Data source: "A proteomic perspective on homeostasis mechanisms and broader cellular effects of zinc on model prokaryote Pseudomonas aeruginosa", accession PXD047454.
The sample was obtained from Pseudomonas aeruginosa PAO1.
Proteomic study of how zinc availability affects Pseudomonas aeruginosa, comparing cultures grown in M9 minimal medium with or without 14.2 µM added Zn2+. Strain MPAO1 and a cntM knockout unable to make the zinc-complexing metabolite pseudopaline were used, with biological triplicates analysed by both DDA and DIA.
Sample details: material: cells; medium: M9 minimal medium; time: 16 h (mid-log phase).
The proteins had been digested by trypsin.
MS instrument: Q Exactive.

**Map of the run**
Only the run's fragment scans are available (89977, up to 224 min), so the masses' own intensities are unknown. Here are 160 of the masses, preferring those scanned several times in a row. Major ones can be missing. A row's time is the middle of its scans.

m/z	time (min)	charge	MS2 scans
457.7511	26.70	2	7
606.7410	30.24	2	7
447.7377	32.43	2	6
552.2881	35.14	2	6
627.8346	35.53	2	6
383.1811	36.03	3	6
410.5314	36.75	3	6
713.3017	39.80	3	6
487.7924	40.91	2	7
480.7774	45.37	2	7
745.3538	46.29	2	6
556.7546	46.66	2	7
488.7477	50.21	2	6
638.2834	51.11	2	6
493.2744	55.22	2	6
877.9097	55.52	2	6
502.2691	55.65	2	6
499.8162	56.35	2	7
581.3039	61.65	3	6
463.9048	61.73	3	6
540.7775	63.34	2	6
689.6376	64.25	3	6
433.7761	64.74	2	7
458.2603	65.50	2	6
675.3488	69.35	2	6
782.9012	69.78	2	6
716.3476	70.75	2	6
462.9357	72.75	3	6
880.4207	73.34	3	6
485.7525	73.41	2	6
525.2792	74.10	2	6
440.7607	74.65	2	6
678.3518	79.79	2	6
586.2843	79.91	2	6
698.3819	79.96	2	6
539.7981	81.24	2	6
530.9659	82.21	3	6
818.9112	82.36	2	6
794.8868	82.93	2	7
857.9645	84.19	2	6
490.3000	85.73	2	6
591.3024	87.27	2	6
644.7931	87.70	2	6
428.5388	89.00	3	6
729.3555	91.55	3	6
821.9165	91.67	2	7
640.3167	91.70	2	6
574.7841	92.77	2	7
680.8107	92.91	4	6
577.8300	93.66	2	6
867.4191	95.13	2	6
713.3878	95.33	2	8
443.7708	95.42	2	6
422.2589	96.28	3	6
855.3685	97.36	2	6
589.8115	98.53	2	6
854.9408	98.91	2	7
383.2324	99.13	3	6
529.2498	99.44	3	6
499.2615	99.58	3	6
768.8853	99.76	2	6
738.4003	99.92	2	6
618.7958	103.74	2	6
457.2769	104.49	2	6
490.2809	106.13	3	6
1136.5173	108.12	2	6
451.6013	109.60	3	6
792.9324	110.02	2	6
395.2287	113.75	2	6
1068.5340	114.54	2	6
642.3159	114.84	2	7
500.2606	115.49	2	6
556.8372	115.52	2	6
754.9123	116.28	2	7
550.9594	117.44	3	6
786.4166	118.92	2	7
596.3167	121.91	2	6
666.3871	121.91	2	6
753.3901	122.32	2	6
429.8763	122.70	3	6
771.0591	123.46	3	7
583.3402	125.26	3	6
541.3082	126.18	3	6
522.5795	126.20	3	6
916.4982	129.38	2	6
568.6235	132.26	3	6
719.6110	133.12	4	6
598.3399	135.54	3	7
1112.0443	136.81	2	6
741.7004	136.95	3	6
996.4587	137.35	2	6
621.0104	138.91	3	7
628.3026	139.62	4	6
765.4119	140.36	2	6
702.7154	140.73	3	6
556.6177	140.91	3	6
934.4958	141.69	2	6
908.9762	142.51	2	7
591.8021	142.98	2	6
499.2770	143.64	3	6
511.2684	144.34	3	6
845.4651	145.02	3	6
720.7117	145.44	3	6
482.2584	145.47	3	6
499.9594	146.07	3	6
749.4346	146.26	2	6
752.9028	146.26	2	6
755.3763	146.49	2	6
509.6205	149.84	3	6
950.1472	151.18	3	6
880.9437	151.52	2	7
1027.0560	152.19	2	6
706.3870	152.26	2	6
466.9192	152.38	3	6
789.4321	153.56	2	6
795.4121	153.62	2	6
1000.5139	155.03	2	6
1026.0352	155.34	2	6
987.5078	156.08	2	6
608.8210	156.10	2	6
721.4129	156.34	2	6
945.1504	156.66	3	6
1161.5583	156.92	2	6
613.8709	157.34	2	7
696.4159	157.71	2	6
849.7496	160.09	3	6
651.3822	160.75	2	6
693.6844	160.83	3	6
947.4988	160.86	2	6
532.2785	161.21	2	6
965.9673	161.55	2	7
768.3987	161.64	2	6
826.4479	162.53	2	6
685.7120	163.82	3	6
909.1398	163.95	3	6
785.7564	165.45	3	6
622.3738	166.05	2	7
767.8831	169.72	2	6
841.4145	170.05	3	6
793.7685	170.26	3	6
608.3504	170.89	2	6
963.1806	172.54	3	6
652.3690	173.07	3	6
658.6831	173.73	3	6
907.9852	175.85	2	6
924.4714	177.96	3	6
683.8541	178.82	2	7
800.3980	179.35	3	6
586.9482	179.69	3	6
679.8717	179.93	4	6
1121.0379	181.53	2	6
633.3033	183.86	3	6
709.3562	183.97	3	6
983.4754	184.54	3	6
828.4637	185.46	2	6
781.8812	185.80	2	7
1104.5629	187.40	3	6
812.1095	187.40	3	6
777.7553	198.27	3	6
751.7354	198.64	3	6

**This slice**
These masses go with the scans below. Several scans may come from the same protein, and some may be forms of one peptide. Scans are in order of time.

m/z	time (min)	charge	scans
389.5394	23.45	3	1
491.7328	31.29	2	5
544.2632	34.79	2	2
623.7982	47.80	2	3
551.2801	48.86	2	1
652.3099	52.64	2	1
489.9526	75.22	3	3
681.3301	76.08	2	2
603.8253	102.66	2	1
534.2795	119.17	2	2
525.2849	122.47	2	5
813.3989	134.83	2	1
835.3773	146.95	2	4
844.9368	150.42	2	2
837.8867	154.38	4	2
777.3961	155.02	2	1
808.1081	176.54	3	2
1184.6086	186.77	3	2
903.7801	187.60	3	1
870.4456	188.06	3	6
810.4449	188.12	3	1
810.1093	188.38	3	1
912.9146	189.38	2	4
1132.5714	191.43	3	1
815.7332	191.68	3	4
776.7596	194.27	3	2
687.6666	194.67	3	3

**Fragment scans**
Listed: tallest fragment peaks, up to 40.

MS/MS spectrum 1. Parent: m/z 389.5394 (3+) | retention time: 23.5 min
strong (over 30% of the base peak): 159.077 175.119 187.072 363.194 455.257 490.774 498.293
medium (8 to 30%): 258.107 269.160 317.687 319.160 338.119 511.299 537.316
Likeliest peptide: DAAALAHEGRR, probability 90%
Fragment ions: 159.077 (a(2)), 175.119 (y(1)), 187.072 (b(2)), 258.107 (b(3)), 319.160 (y(5)-NH3++), 363.194 (y(6)++), 455.257 (y(8)++), 490.774 (y(9)++)

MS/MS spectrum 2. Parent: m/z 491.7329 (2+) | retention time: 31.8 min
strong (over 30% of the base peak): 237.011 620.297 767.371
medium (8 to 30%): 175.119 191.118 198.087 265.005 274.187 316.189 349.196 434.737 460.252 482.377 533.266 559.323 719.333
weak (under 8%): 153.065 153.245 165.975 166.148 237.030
Likeliest peptide: GSAFSTQER, probability 99%
Fragment ions: 175.119 (y(1)), 198.087 (b(3)-H2O), 533.266 (y(4)), 620.297 (y(5)), 767.371 (y(6))

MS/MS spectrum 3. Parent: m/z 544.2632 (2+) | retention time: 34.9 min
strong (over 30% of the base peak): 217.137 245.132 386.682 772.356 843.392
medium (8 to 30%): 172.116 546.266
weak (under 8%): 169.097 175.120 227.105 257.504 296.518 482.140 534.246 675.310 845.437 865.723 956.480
Likeliest peptide: MIAPENQER, probability 99%
Fragment ions: 169.097 (internal AP), 175.120 (y(1)), 217.137 (a(2)), 227.105 (internal PE), 245.132 (b(2)), 386.682 (y(6)++), 546.266 (y(4)), 675.310 (y(5)), 772.356 (y(6)), 843.392 (y(7)), 956.480 (y(8))

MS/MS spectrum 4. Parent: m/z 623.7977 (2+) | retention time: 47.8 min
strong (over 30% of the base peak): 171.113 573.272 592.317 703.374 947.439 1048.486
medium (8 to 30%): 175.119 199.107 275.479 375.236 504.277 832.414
Likeliest peptide: TPTDEAQESLR, probability 99%
Fragment ions: 171.113 (a(2)), 175.119 (y(1)), 199.107 (b(2)), 375.236 (y(3)), 504.277 (y(4)), 573.272 (y(10)++), 703.374 (y(6)), 832.414 (y(7)), 947.439 (y(8)), 1048.486 (y(9))

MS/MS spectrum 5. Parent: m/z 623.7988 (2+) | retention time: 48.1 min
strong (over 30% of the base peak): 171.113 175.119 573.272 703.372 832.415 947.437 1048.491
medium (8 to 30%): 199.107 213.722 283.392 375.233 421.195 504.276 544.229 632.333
Same precursor as scan 4 and at about the same time. Shared peaks include that scan's y(1), y(3), y(4), y(6), y(7), y(8), y(9) and y(10)++.
Likeliest peptide: TPTDEAQESLR, probability 99%
Fragment ions: 171.113 (a(2)), 175.119 (y(1)), 199.107 (b(2)), 375.233 (y(3)), 504.276 (y(4)), 544.229 (b(5)), 573.272 (y(10)++), 632.333 (y(5)), 703.372 (y(6)), 832.415 (y(7)), 947.437 (y(8)), 1048.491 (y(9))

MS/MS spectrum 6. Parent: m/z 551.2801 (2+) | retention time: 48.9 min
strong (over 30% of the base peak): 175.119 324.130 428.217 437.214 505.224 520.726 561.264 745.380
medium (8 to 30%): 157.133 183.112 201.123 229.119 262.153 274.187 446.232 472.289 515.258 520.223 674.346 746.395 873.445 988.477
Likeliest peptide: LDQAIDAAER, probability 99%
Fragment ions: 175.119 (y(1)), 201.123 (a(2)), 229.119 (b(2)), 428.217 (b(4)), 446.232 (y(4)), 561.264 (y(5)), 674.346 (y(6)), 745.380 (y(7)), 873.445 (y(8)), 988.477 (y(9))

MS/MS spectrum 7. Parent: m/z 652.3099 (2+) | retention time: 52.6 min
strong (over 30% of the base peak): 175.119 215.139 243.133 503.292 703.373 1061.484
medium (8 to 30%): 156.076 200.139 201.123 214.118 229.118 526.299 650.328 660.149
Likeliest peptide: LEDDQAESQLR, probability 90%
Fragment ions: 175.119 (y(1)), 215.139 (a(2)), 243.133 (b(2)), 503.292 (y(4)), 703.373 (y(6)), 1061.484 (y(9))

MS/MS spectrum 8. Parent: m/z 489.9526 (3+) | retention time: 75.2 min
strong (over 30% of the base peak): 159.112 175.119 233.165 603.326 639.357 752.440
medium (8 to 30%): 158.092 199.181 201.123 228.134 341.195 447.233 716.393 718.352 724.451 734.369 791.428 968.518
Likeliest peptide: NARPTVLIGVSGQR, probability 90%
Fragment ions: 158.092 (a(2)), 175.119 (y(1)), 201.123 (internal TV), 447.233 (y(4)), 603.326 (y(6)), 639.357 (b(6)), 716.393 (y(7)), 724.451 (a(7)), 752.440 (b(7))

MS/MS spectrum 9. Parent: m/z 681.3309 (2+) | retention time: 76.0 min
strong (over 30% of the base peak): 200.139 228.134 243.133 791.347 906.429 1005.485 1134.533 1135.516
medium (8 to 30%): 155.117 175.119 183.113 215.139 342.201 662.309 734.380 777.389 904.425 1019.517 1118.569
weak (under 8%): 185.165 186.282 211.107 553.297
Likeliest peptide: NIETIEEQTER, probability 99%
Fragment ions: 175.119 (y(1)), 200.139 (a(2)), 211.107 (b(2)-NH3), 215.139 (internal TI), 228.134 (b(2)), 243.133 (internal IE), 553.297 (b(5)-H2O), 662.309 (y(5)), 791.347 (y(6)), 1005.485 (y(8)), 1134.533 (y(9))

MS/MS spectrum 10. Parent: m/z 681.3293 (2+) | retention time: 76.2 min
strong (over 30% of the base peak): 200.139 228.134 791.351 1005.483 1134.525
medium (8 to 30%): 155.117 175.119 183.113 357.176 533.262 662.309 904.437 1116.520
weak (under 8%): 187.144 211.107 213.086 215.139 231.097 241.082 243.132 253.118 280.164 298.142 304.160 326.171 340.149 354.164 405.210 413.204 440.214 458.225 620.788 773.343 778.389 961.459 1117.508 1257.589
The same precursor as scan 9 and at about the same time. Recurring here: scan 9's b(2), y(1), y(5), y(6), y(8) and y(9).
Likeliest peptide: NIETIEEQTER, probability 99%
Fragment ions: 175.119 (y(1)), 187.144 (internal TI-CO), 200.139 (a(2)), 211.107 (b(2)-NH3), 213.086 (internal ET-H2O), 215.139 (internal TI), 228.134 (b(2)), 231.097 (internal ET), 243.132 (internal IE), 304.160 (y(2)), 340.149 (b(3)-NH3), 357.176 (b(3)), 405.210 (y(3)), 440.214 (b(4)-H2O), 458.225 (b(4)), 533.262 (y(4)), 662.309 (y(5)), 773.343 (y(6)-H2O), 791.351 (y(6)), 904.437 (y(7)), 1005.483 (y(8)), 1116.520 (y(9)-H2O), 1117.508 (y(9)-NH3), 1134.525 (y(9))

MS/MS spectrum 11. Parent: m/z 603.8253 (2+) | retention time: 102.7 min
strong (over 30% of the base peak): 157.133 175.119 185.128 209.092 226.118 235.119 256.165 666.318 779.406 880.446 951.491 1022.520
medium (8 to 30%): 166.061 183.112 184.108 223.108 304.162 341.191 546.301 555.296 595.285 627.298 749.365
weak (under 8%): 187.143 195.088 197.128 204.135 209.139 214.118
Likeliest peptide: ALAATIAQYER, probability 99%
Fragment ions: 157.133 (a(2)), 175.119 (y(1)), 185.128 (b(2)), 256.165 (b(3)), 304.162 (y(2)), 595.285 (y(4)), 666.318 (y(5)), 779.406 (y(6)), 880.446 (y(7)), 951.491 (y(8)), 1022.520 (y(9))

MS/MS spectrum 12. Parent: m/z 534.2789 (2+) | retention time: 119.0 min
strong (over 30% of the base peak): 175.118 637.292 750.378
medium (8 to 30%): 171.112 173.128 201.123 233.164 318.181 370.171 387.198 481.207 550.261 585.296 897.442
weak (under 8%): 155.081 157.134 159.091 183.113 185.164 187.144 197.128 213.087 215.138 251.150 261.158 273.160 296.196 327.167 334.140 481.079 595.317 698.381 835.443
Likeliest peptide: GLFISYPDR, probability 99%
Fragment ions: 171.112 (b(2)), 173.128 (internal IS-CO), 175.118 (y(1)), 183.113 (internal IS-H2O), 201.123 (internal IS), 213.087 (internal PD), 233.164 (internal LF-CO), 261.158 (internal LF), 318.181 (b(3)), 370.171 (y(3)-NH3), 387.198 (y(3)), 550.261 (y(4)), 637.292 (y(5)), 750.378 (y(6)), 897.442 (y(7))

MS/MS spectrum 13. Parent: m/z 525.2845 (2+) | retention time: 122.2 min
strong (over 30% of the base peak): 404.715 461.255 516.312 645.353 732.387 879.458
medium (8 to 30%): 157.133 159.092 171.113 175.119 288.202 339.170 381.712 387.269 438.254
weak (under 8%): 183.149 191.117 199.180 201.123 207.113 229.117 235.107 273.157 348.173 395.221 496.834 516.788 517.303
Likeliest peptide: GLFSEEVIR, probability 99%
Fragment ions: 171.113 (b(2)), 175.119 (y(1)), 201.123 (internal EV-CO), 207.113 (internal FS-CO), 229.117 (internal EV), 235.107 (internal FS), 288.202 (y(2)), 387.269 (y(3)), 516.312 (y(4)), 645.353 (y(5)), 732.387 (y(6)), 879.458 (y(7))

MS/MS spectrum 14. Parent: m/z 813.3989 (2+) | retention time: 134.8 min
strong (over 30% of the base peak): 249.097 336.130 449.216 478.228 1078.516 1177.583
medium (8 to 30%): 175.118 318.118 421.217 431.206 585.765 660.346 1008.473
Likeliest peptide: (pyro)-QHSLVAVFEGNDAAGK, probability 90%
Fragment ions: 249.097 (b(2)), 318.118 (b(3)-H2O), 336.130 (b(3)), 421.217 (a(4)), 431.206 (b(4)-H2O), 449.216 (b(4)), 1078.516 (y(11)), 1177.583 (y(12))

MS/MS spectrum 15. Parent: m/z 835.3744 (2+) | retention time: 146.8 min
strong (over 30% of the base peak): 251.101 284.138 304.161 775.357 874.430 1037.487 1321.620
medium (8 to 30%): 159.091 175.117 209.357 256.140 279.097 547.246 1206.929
Likeliest peptide: DYAPWYVVEGADER, probability 99%
Fragment ions: 159.091 (imm W), 175.117 (y(1)), 251.101 (a(2)), 279.097 (b(2)), 284.138 (internal PW), 304.161 (y(2)), 547.246 (y(5)), 775.357 (y(7)), 874.430 (y(8)), 1037.487 (y(9))

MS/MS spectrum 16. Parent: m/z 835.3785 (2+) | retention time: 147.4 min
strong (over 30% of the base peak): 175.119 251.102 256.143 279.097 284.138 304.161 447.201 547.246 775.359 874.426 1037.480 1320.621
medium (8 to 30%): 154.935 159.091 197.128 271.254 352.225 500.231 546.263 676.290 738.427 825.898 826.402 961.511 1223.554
The same precursor as scan 15. Recurring here: that scan's b(2), y(1), y(2), y(5), y(7), y(8) and y(9).
Likeliest peptide: DYAPWYVVEGADER, probability 99%
Fragment ions: 159.091 (imm W), 175.119 (y(1)), 251.102 (a(2)), 256.143 (internal PW-CO), 279.097 (b(2)), 284.138 (internal PW), 304.161 (y(2)), 447.201 (internal PWY), 547.246 (y(5)), 676.290 (y(6)), 775.359 (y(7)), 874.426 (y(8)), 1037.480 (y(9)), 1320.621 (y(11))

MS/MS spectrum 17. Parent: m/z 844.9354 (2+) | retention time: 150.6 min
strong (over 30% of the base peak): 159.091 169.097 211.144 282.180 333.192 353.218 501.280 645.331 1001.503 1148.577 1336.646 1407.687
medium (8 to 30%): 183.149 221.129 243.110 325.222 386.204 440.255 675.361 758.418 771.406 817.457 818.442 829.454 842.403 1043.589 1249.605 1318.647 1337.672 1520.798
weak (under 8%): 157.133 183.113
Likeliest peptide: APLASTFGDAIGSPAWK, probability 99%
Fragment ions: 159.091 (imm W), 169.097 (b(2)), 183.149 (internal PL-CO), 211.144 (internal PL), 282.180 (b(3)), 325.222 (a(4)), 333.192 (y(2)), 353.218 (b(4)), 501.280 (y(4)), 645.331 (y(6)), 758.418 (y(7)), 829.454 (y(8)), 842.403 (b(9)-H2O), 1001.503 (y(10)), 1148.577 (y(11)), 1249.605 (y(12)), 1318.647 (y(13)-H2O), 1336.646 (y(13)), 1407.687 (y(14))

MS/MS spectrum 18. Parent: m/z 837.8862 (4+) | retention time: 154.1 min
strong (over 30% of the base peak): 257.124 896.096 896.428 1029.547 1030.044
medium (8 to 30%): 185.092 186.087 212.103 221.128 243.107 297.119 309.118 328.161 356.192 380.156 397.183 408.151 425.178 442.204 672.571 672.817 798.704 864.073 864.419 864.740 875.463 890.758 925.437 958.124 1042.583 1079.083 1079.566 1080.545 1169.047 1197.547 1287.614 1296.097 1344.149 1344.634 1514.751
Likeliest peptide: none found

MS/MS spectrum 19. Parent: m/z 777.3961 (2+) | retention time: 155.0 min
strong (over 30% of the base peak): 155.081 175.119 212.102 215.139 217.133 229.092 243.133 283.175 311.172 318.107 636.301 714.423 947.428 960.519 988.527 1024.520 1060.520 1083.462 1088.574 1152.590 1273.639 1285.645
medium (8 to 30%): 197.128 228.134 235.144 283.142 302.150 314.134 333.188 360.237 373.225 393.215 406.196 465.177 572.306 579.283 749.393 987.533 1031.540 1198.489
Likeliest peptide: none found

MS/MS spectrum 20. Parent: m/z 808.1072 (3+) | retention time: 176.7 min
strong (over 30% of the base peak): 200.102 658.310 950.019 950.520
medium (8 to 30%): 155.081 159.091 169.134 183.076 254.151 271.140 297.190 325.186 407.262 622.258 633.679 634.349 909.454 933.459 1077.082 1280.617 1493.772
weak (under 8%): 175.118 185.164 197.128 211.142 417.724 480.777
Likeliest peptide: AQAPGVPPLVLVGSLDHLPEEQR, probability 90%
Fragment ions: 175.118 (y(1)), 183.076 (b(2)-NH3), 200.102 (b(2)), 254.151 (internal PGV), 271.140 (b(3)), 325.186 (internal APGV), 407.262 (internal VPPL), 658.310 (y(5)), 950.019 (y(17)++), 950.520 (y(17)++ M+1), 1280.617 (y(11))

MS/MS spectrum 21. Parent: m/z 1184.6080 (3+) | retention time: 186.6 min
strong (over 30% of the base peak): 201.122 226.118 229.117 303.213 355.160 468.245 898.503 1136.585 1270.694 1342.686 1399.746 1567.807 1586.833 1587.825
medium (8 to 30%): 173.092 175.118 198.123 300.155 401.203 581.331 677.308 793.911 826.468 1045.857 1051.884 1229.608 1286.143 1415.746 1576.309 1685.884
Likeliest peptide: VEATPQEILNWTDGQALVATGSPFQPVQVGDKR, probability 90%
Fragment ions: 173.092 (internal AT), 175.118 (y(1)), 198.123 (internal PQ-CO), 201.122 (a(2)), 226.118 (internal PQ), 229.117 (b(2)), 300.155 (b(3)), 303.213 (y(2)), 355.160 (internal PQE), 401.203 (b(4)), 468.245 (internal PQEI), 581.331 (internal PQEIL), 793.911 (y(15)++), 898.503 (y(8)), 1270.694 (y(11)), 1286.143 (y(24)++), 1342.686 (y(25)++), 1567.807 (y(29)-NH3++), 1576.309 (y(29)++), 1586.833 (y(15)), 1587.825 (y(15) M+1), 1685.884 (y(16))

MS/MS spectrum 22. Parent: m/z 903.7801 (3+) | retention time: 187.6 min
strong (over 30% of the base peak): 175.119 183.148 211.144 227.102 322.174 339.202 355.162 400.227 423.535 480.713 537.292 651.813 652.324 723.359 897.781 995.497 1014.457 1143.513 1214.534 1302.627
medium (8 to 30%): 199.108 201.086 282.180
Likeliest peptide: QPLPEQAEAFVATLAEYQGEHPQR, probability 90%
Fragment ions: 175.119 (y(1)), 183.148 (internal PL-CO), 199.108 (internal PE-CO), 201.086 (internal AE), 211.144 (internal PL), 227.102 (internal PE), 322.174 (b(3)-NH3), 339.202 (b(3)), 355.162 (internal PEQ), 400.227 (y(3)), 537.292 (y(4)), 723.359 (y(6)), 897.781 (precursor-H2O+++), 1014.457 (y(8)), 1143.513 (y(9)), 1214.534 (y(10))

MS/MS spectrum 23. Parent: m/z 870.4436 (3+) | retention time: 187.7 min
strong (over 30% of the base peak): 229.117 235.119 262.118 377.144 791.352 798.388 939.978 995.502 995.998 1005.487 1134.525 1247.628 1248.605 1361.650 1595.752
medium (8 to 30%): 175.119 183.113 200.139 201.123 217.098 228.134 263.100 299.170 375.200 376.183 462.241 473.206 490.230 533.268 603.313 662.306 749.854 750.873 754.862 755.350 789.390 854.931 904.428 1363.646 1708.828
Against scan 9, this peptide measures about 1247.66 Da heavier. Shared peaks include scan 9's y(1), y(5), y(6), y(8) and y(9).
Likeliest peptide: IDFNLQGLLPHNIETIEEQTER, probability 99%
Fragment ions: 175.119 (y(1)), 200.139 (internal NL-CO), 201.123 (a(2)), 228.134 (internal NL), 229.117 (b(2)), 235.119 (internal PH), 262.118 (internal FN), 263.100 (internal DF), 299.170 (internal LQG), 375.200 (internal FNL), 376.183 (b(3)), 377.144 (internal DFN), 473.206 (b(4)-NH3), 490.230 (b(4)), 533.268 (y(4)), 603.313 (b(5)), 662.306 (y(5)), 749.854 (y(12)++), 789.390 (y(13)-H2O++), 791.352 (y(6)), 798.388 (y(13)++), 854.931 (y(14)++), 904.428 (y(7)), 939.978 (y(16)++), 995.502 (y(17)-NH3++), 995.998 (y(17)-NH3++ M+1), 1005.487 (y(8)), 1134.525 (y(9)), 1247.628 (y(10)), 1248.605 (y(21)++), 1361.650 (y(11)), 1595.752 (y(13)), 1708.828 (y(14))

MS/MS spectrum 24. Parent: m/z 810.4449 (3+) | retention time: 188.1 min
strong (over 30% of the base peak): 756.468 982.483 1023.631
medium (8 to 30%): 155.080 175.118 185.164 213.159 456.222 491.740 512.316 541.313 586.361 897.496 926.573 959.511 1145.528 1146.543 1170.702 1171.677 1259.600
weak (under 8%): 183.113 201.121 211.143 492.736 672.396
Likeliest peptide: IPIAQC(cam)NNAYIFPGIGLGVIAAR with an M+1 precursor, probability 90%
Fragment ions: 155.080 (internal PG), 175.118 (y(1)), 185.164 (internal VI-CO), 211.143 (b(2)), 213.159 (internal VI), 512.316 (y(11)++), 586.361 (y(6)), 756.468 (y(8)), 926.573 (y(10)), 982.483 (b(9)), 1023.631 (y(11)), 1145.528 (b(10)), 1170.702 (y(12))

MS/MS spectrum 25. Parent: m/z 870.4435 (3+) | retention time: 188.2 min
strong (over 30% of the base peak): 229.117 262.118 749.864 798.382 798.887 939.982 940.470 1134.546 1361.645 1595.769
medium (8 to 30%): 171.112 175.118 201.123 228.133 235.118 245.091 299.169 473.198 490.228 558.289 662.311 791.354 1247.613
Same precursor as scan 23. Shared peaks include scan 23's y(6), y(9), y(10), y(11), y(12)++, y(13), y(13)++ and y(16)++.
Likeliest peptide: IDFNLQGLLPHNIETIEEQTER, probability 99%
Fragment ions: 171.112 (internal GL), 175.118 (y(1)), 201.123 (a(2)), 228.133 (internal NL), 229.117 (b(2)), 235.118 (internal PH), 262.118 (internal FN), 299.169 (internal LQG), 473.198 (b(4)-NH3), 490.228 (b(4)), 662.311 (y(5)), 749.864 (y(12)++), 791.354 (y(6)), 798.382 (y(13)++), 798.887 (y(13)++ M+1), 939.982 (y(16)++), 1134.546 (y(9)), 1247.613 (y(10)), 1361.645 (y(11)), 1595.769 (y(13))

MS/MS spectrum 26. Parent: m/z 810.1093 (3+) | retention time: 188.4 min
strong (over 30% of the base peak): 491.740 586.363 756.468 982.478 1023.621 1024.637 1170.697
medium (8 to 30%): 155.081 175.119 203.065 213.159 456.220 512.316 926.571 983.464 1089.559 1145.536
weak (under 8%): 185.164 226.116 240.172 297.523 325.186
Likeliest peptide: IPIAQC(cam)NNAYIFPGIGLGVIAAR, probability 90%
Fragment ions: 155.081 (internal PG), 175.119 (y(1)), 185.164 (internal VI-CO), 213.159 (internal VI), 325.186 (internal PGIG), 512.316 (y(11)++), 586.363 (y(6)), 756.468 (y(8)), 926.571 (y(10)), 982.478 (b(9)), 1023.621 (y(11)), 1145.536 (b(10)), 1170.697 (y(12))

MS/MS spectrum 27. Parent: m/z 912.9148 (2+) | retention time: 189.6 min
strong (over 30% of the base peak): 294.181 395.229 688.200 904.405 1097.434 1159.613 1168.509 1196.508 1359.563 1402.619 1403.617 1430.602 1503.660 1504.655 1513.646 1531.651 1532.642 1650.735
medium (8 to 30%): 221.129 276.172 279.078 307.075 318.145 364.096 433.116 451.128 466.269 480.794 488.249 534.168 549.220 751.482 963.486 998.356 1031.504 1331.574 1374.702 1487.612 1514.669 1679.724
Likeliest peptide: no reliable match

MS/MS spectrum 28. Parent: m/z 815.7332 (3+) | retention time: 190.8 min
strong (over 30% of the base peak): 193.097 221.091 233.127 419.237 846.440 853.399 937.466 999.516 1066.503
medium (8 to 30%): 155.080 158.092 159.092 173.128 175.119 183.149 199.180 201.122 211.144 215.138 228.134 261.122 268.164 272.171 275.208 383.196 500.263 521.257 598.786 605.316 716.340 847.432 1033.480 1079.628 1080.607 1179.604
Likeliest peptide: ALHTSDEVLNDAIEANFWFPR, probability 90%
Fragment ions: 158.092 (y(1)-NH3), 159.092 (imm W), 175.119 (y(1)), 272.171 (y(2)), 419.237 (y(3)), 605.316 (y(4)), 846.440 (y(14)++), 853.399 (b(8)), 937.466 (y(7)), 1066.503 (y(8)), 1179.604 (y(9))

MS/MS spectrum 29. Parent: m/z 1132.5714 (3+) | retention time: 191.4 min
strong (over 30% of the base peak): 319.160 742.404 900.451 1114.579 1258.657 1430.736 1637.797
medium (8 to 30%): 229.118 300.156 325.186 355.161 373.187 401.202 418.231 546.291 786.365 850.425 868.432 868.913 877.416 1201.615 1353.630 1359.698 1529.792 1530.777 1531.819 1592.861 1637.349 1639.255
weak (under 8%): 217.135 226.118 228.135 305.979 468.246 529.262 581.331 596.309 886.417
Relative to scan 21, this peptide measures about 156.11 Da lighter. Shared peaks include scan 21's b(2), b(3) and b(4). Moved by the same mass: that scan's y(8) to 742.404 (y(7) here), y(11) to 1114.579 (y(10) here), y(15) to 1430.736 (y(14) here), y(16) to 1529.792 (y(15) here).
Likeliest peptide: VEATPQEILNWTDGQALVATGSPFQPVQVGDK, probability 90%
Fragment ions: 226.118 (internal PQ), 228.135 (internal LN), 229.118 (b(2)), 300.156 (b(3)), 319.160 (y(3)), 325.186 (internal QPV), 355.161 (internal PQE), 373.187 (internal PFQ), 401.202 (b(4)), 418.231 (y(4)), 468.246 (internal PQEI), 529.262 (y(5)-NH3), 546.291 (y(5)), 581.331 (internal PQEIL), 742.404 (y(7)), 850.425 (b(8)-H2O), 868.432 (b(8)), 1114.579 (y(10)), 1201.615 (y(11)), 1258.657 (y(12)), 1359.698 (y(13)), 1430.736 (y(14)), 1529.792 (y(15))

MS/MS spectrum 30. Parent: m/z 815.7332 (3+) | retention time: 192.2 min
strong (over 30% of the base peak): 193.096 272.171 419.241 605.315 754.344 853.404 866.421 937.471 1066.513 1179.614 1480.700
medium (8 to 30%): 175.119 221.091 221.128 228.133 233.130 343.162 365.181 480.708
The same precursor as scan 28. Recurring here: that scan's b(8), y(1), y(2), y(3), y(4), y(7), y(8) and y(9).
Likeliest peptide: ALHTSDEVLNDAIEANFWFPR, probability 99%
Fragment ions: 175.119 (y(1)), 228.133 (internal LN), 272.171 (y(2)), 343.162 (internal LND), 419.241 (y(3)), 605.315 (y(4)), 754.344 (b(7)), 853.404 (b(8)), 866.421 (y(6)), 937.471 (y(7)), 1066.513 (y(8)), 1179.614 (y(9))

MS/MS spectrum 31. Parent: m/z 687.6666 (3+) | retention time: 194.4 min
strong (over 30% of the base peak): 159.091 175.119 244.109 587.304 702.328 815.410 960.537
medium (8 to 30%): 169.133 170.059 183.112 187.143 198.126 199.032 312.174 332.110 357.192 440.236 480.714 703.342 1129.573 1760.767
Likeliest peptide: WGLLTDDMSNLLDFQHR, probability 99%
Fragment ions: 159.091 (imm W), 175.119 (y(1)), 244.109 (b(2)), 312.174 (y(2)), 332.110 (internal TDD), 357.192 (b(3)), 440.236 (y(3)), 587.304 (y(4)), 702.328 (y(5)), 815.410 (y(6)), 1129.573 (y(9))

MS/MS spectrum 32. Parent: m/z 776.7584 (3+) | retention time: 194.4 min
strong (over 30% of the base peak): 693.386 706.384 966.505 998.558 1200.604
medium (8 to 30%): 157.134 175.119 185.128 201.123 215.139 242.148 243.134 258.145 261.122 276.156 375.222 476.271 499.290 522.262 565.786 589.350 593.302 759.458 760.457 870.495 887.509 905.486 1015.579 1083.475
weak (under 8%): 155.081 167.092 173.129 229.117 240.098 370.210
Likeliest peptide: unassigned

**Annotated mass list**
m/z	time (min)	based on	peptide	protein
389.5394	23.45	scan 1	DAAALAHEGRR	mcpN
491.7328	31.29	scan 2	GSAFSTQER	maeA
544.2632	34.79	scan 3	MIAPENQER	AB hydrolase-1 domain-containing protein (Q9I079)
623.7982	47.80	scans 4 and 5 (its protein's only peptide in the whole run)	TPTDEAQESLR	thiO (rests on one peptide)
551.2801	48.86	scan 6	LDQAIDAAER	PA3455
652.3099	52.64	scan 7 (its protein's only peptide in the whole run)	LEDDQAESQLR	Glycolipid-binding domain-containing protein (Q9I2B5) (rests on one peptide)
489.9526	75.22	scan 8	NARPTVLIGVSGQR	maeA
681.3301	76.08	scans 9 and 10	NIETIEEQTER	maeA
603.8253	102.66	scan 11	ALAATIAQYER	mcpN
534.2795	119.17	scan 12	GLFISYPDR	maeA
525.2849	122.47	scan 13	GLFSEEVIR	maeA
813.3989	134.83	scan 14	(pyro)-QHSLVAVFEGNDAAGK	PA3455
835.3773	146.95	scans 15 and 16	DYAPWYVVEGADER	PA3455
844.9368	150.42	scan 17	APLASTFGDAIGSPAWK	AB hydrolase-1 domain-containing protein (Q9I079)
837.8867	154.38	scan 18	unknown	-
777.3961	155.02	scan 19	unknown	-
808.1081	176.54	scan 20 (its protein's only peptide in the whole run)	AQAPGVPPLVLVGSLDHLPEEQR	pslI (rests on one peptide)
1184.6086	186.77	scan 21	VEATPQEILNWTDGQALVATGSPFQPVQVGDKR	maeA
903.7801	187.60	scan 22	QPLPEQAEAFVATLAEYQGEHPQR	HAMP domain-containing protein (Q9I6W0)
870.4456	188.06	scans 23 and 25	IDFNLQGLLPHNIETIEEQTER	maeA
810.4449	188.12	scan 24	IPIAQC(cam)NNAYIFPGIGLGVIAAR with an M+1 precursor	maeA
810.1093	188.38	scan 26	IPIAQC(cam)NNAYIFPGIGLGVIAAR	maeA
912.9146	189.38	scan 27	unknown	-
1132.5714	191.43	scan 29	VEATPQEILNWTDGQALVATGSPFQPVQVGDK	maeA
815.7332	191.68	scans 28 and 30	ALHTSDEVLNDAIEANFWFPR	maeA
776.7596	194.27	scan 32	unknown	-
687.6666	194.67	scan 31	WGLLTDDMSNLLDFQHR	maeA

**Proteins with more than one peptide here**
- Scans 1 and 11: 2 peptides of Methyl-accepting chemotaxis protein McpN (mcpN, Q9I055). These scans cover residues 83-93 and 318-328 of its 531 residues.
- Scans 2, 8, 9, 10, 12, 13, 21, 23, 24, 25, 26, 28, 29, 30 and 31: 11 peptides of NAD-dependent malic enzyme (maeA, Q9HYD5). These scans cover residues 27-57, 122-130, 336-352, 379-401, 422-477 and 535-555 of its 564 residues.
- Scans 3 and 17: 2 peptides of AB hydrolase-1 domain-containing protein (PA2764, Q9I079). These scans cover residues 153-169 and 183-191 of its 231 residues.
- Scans 6, 14, 15 and 16: 3 peptides of Polyphosphate:AMP phosphotransferase (PA3455, Q9HYF1). These scans cover residues 126-135, 204-217 and 296-311 of its 496 residues.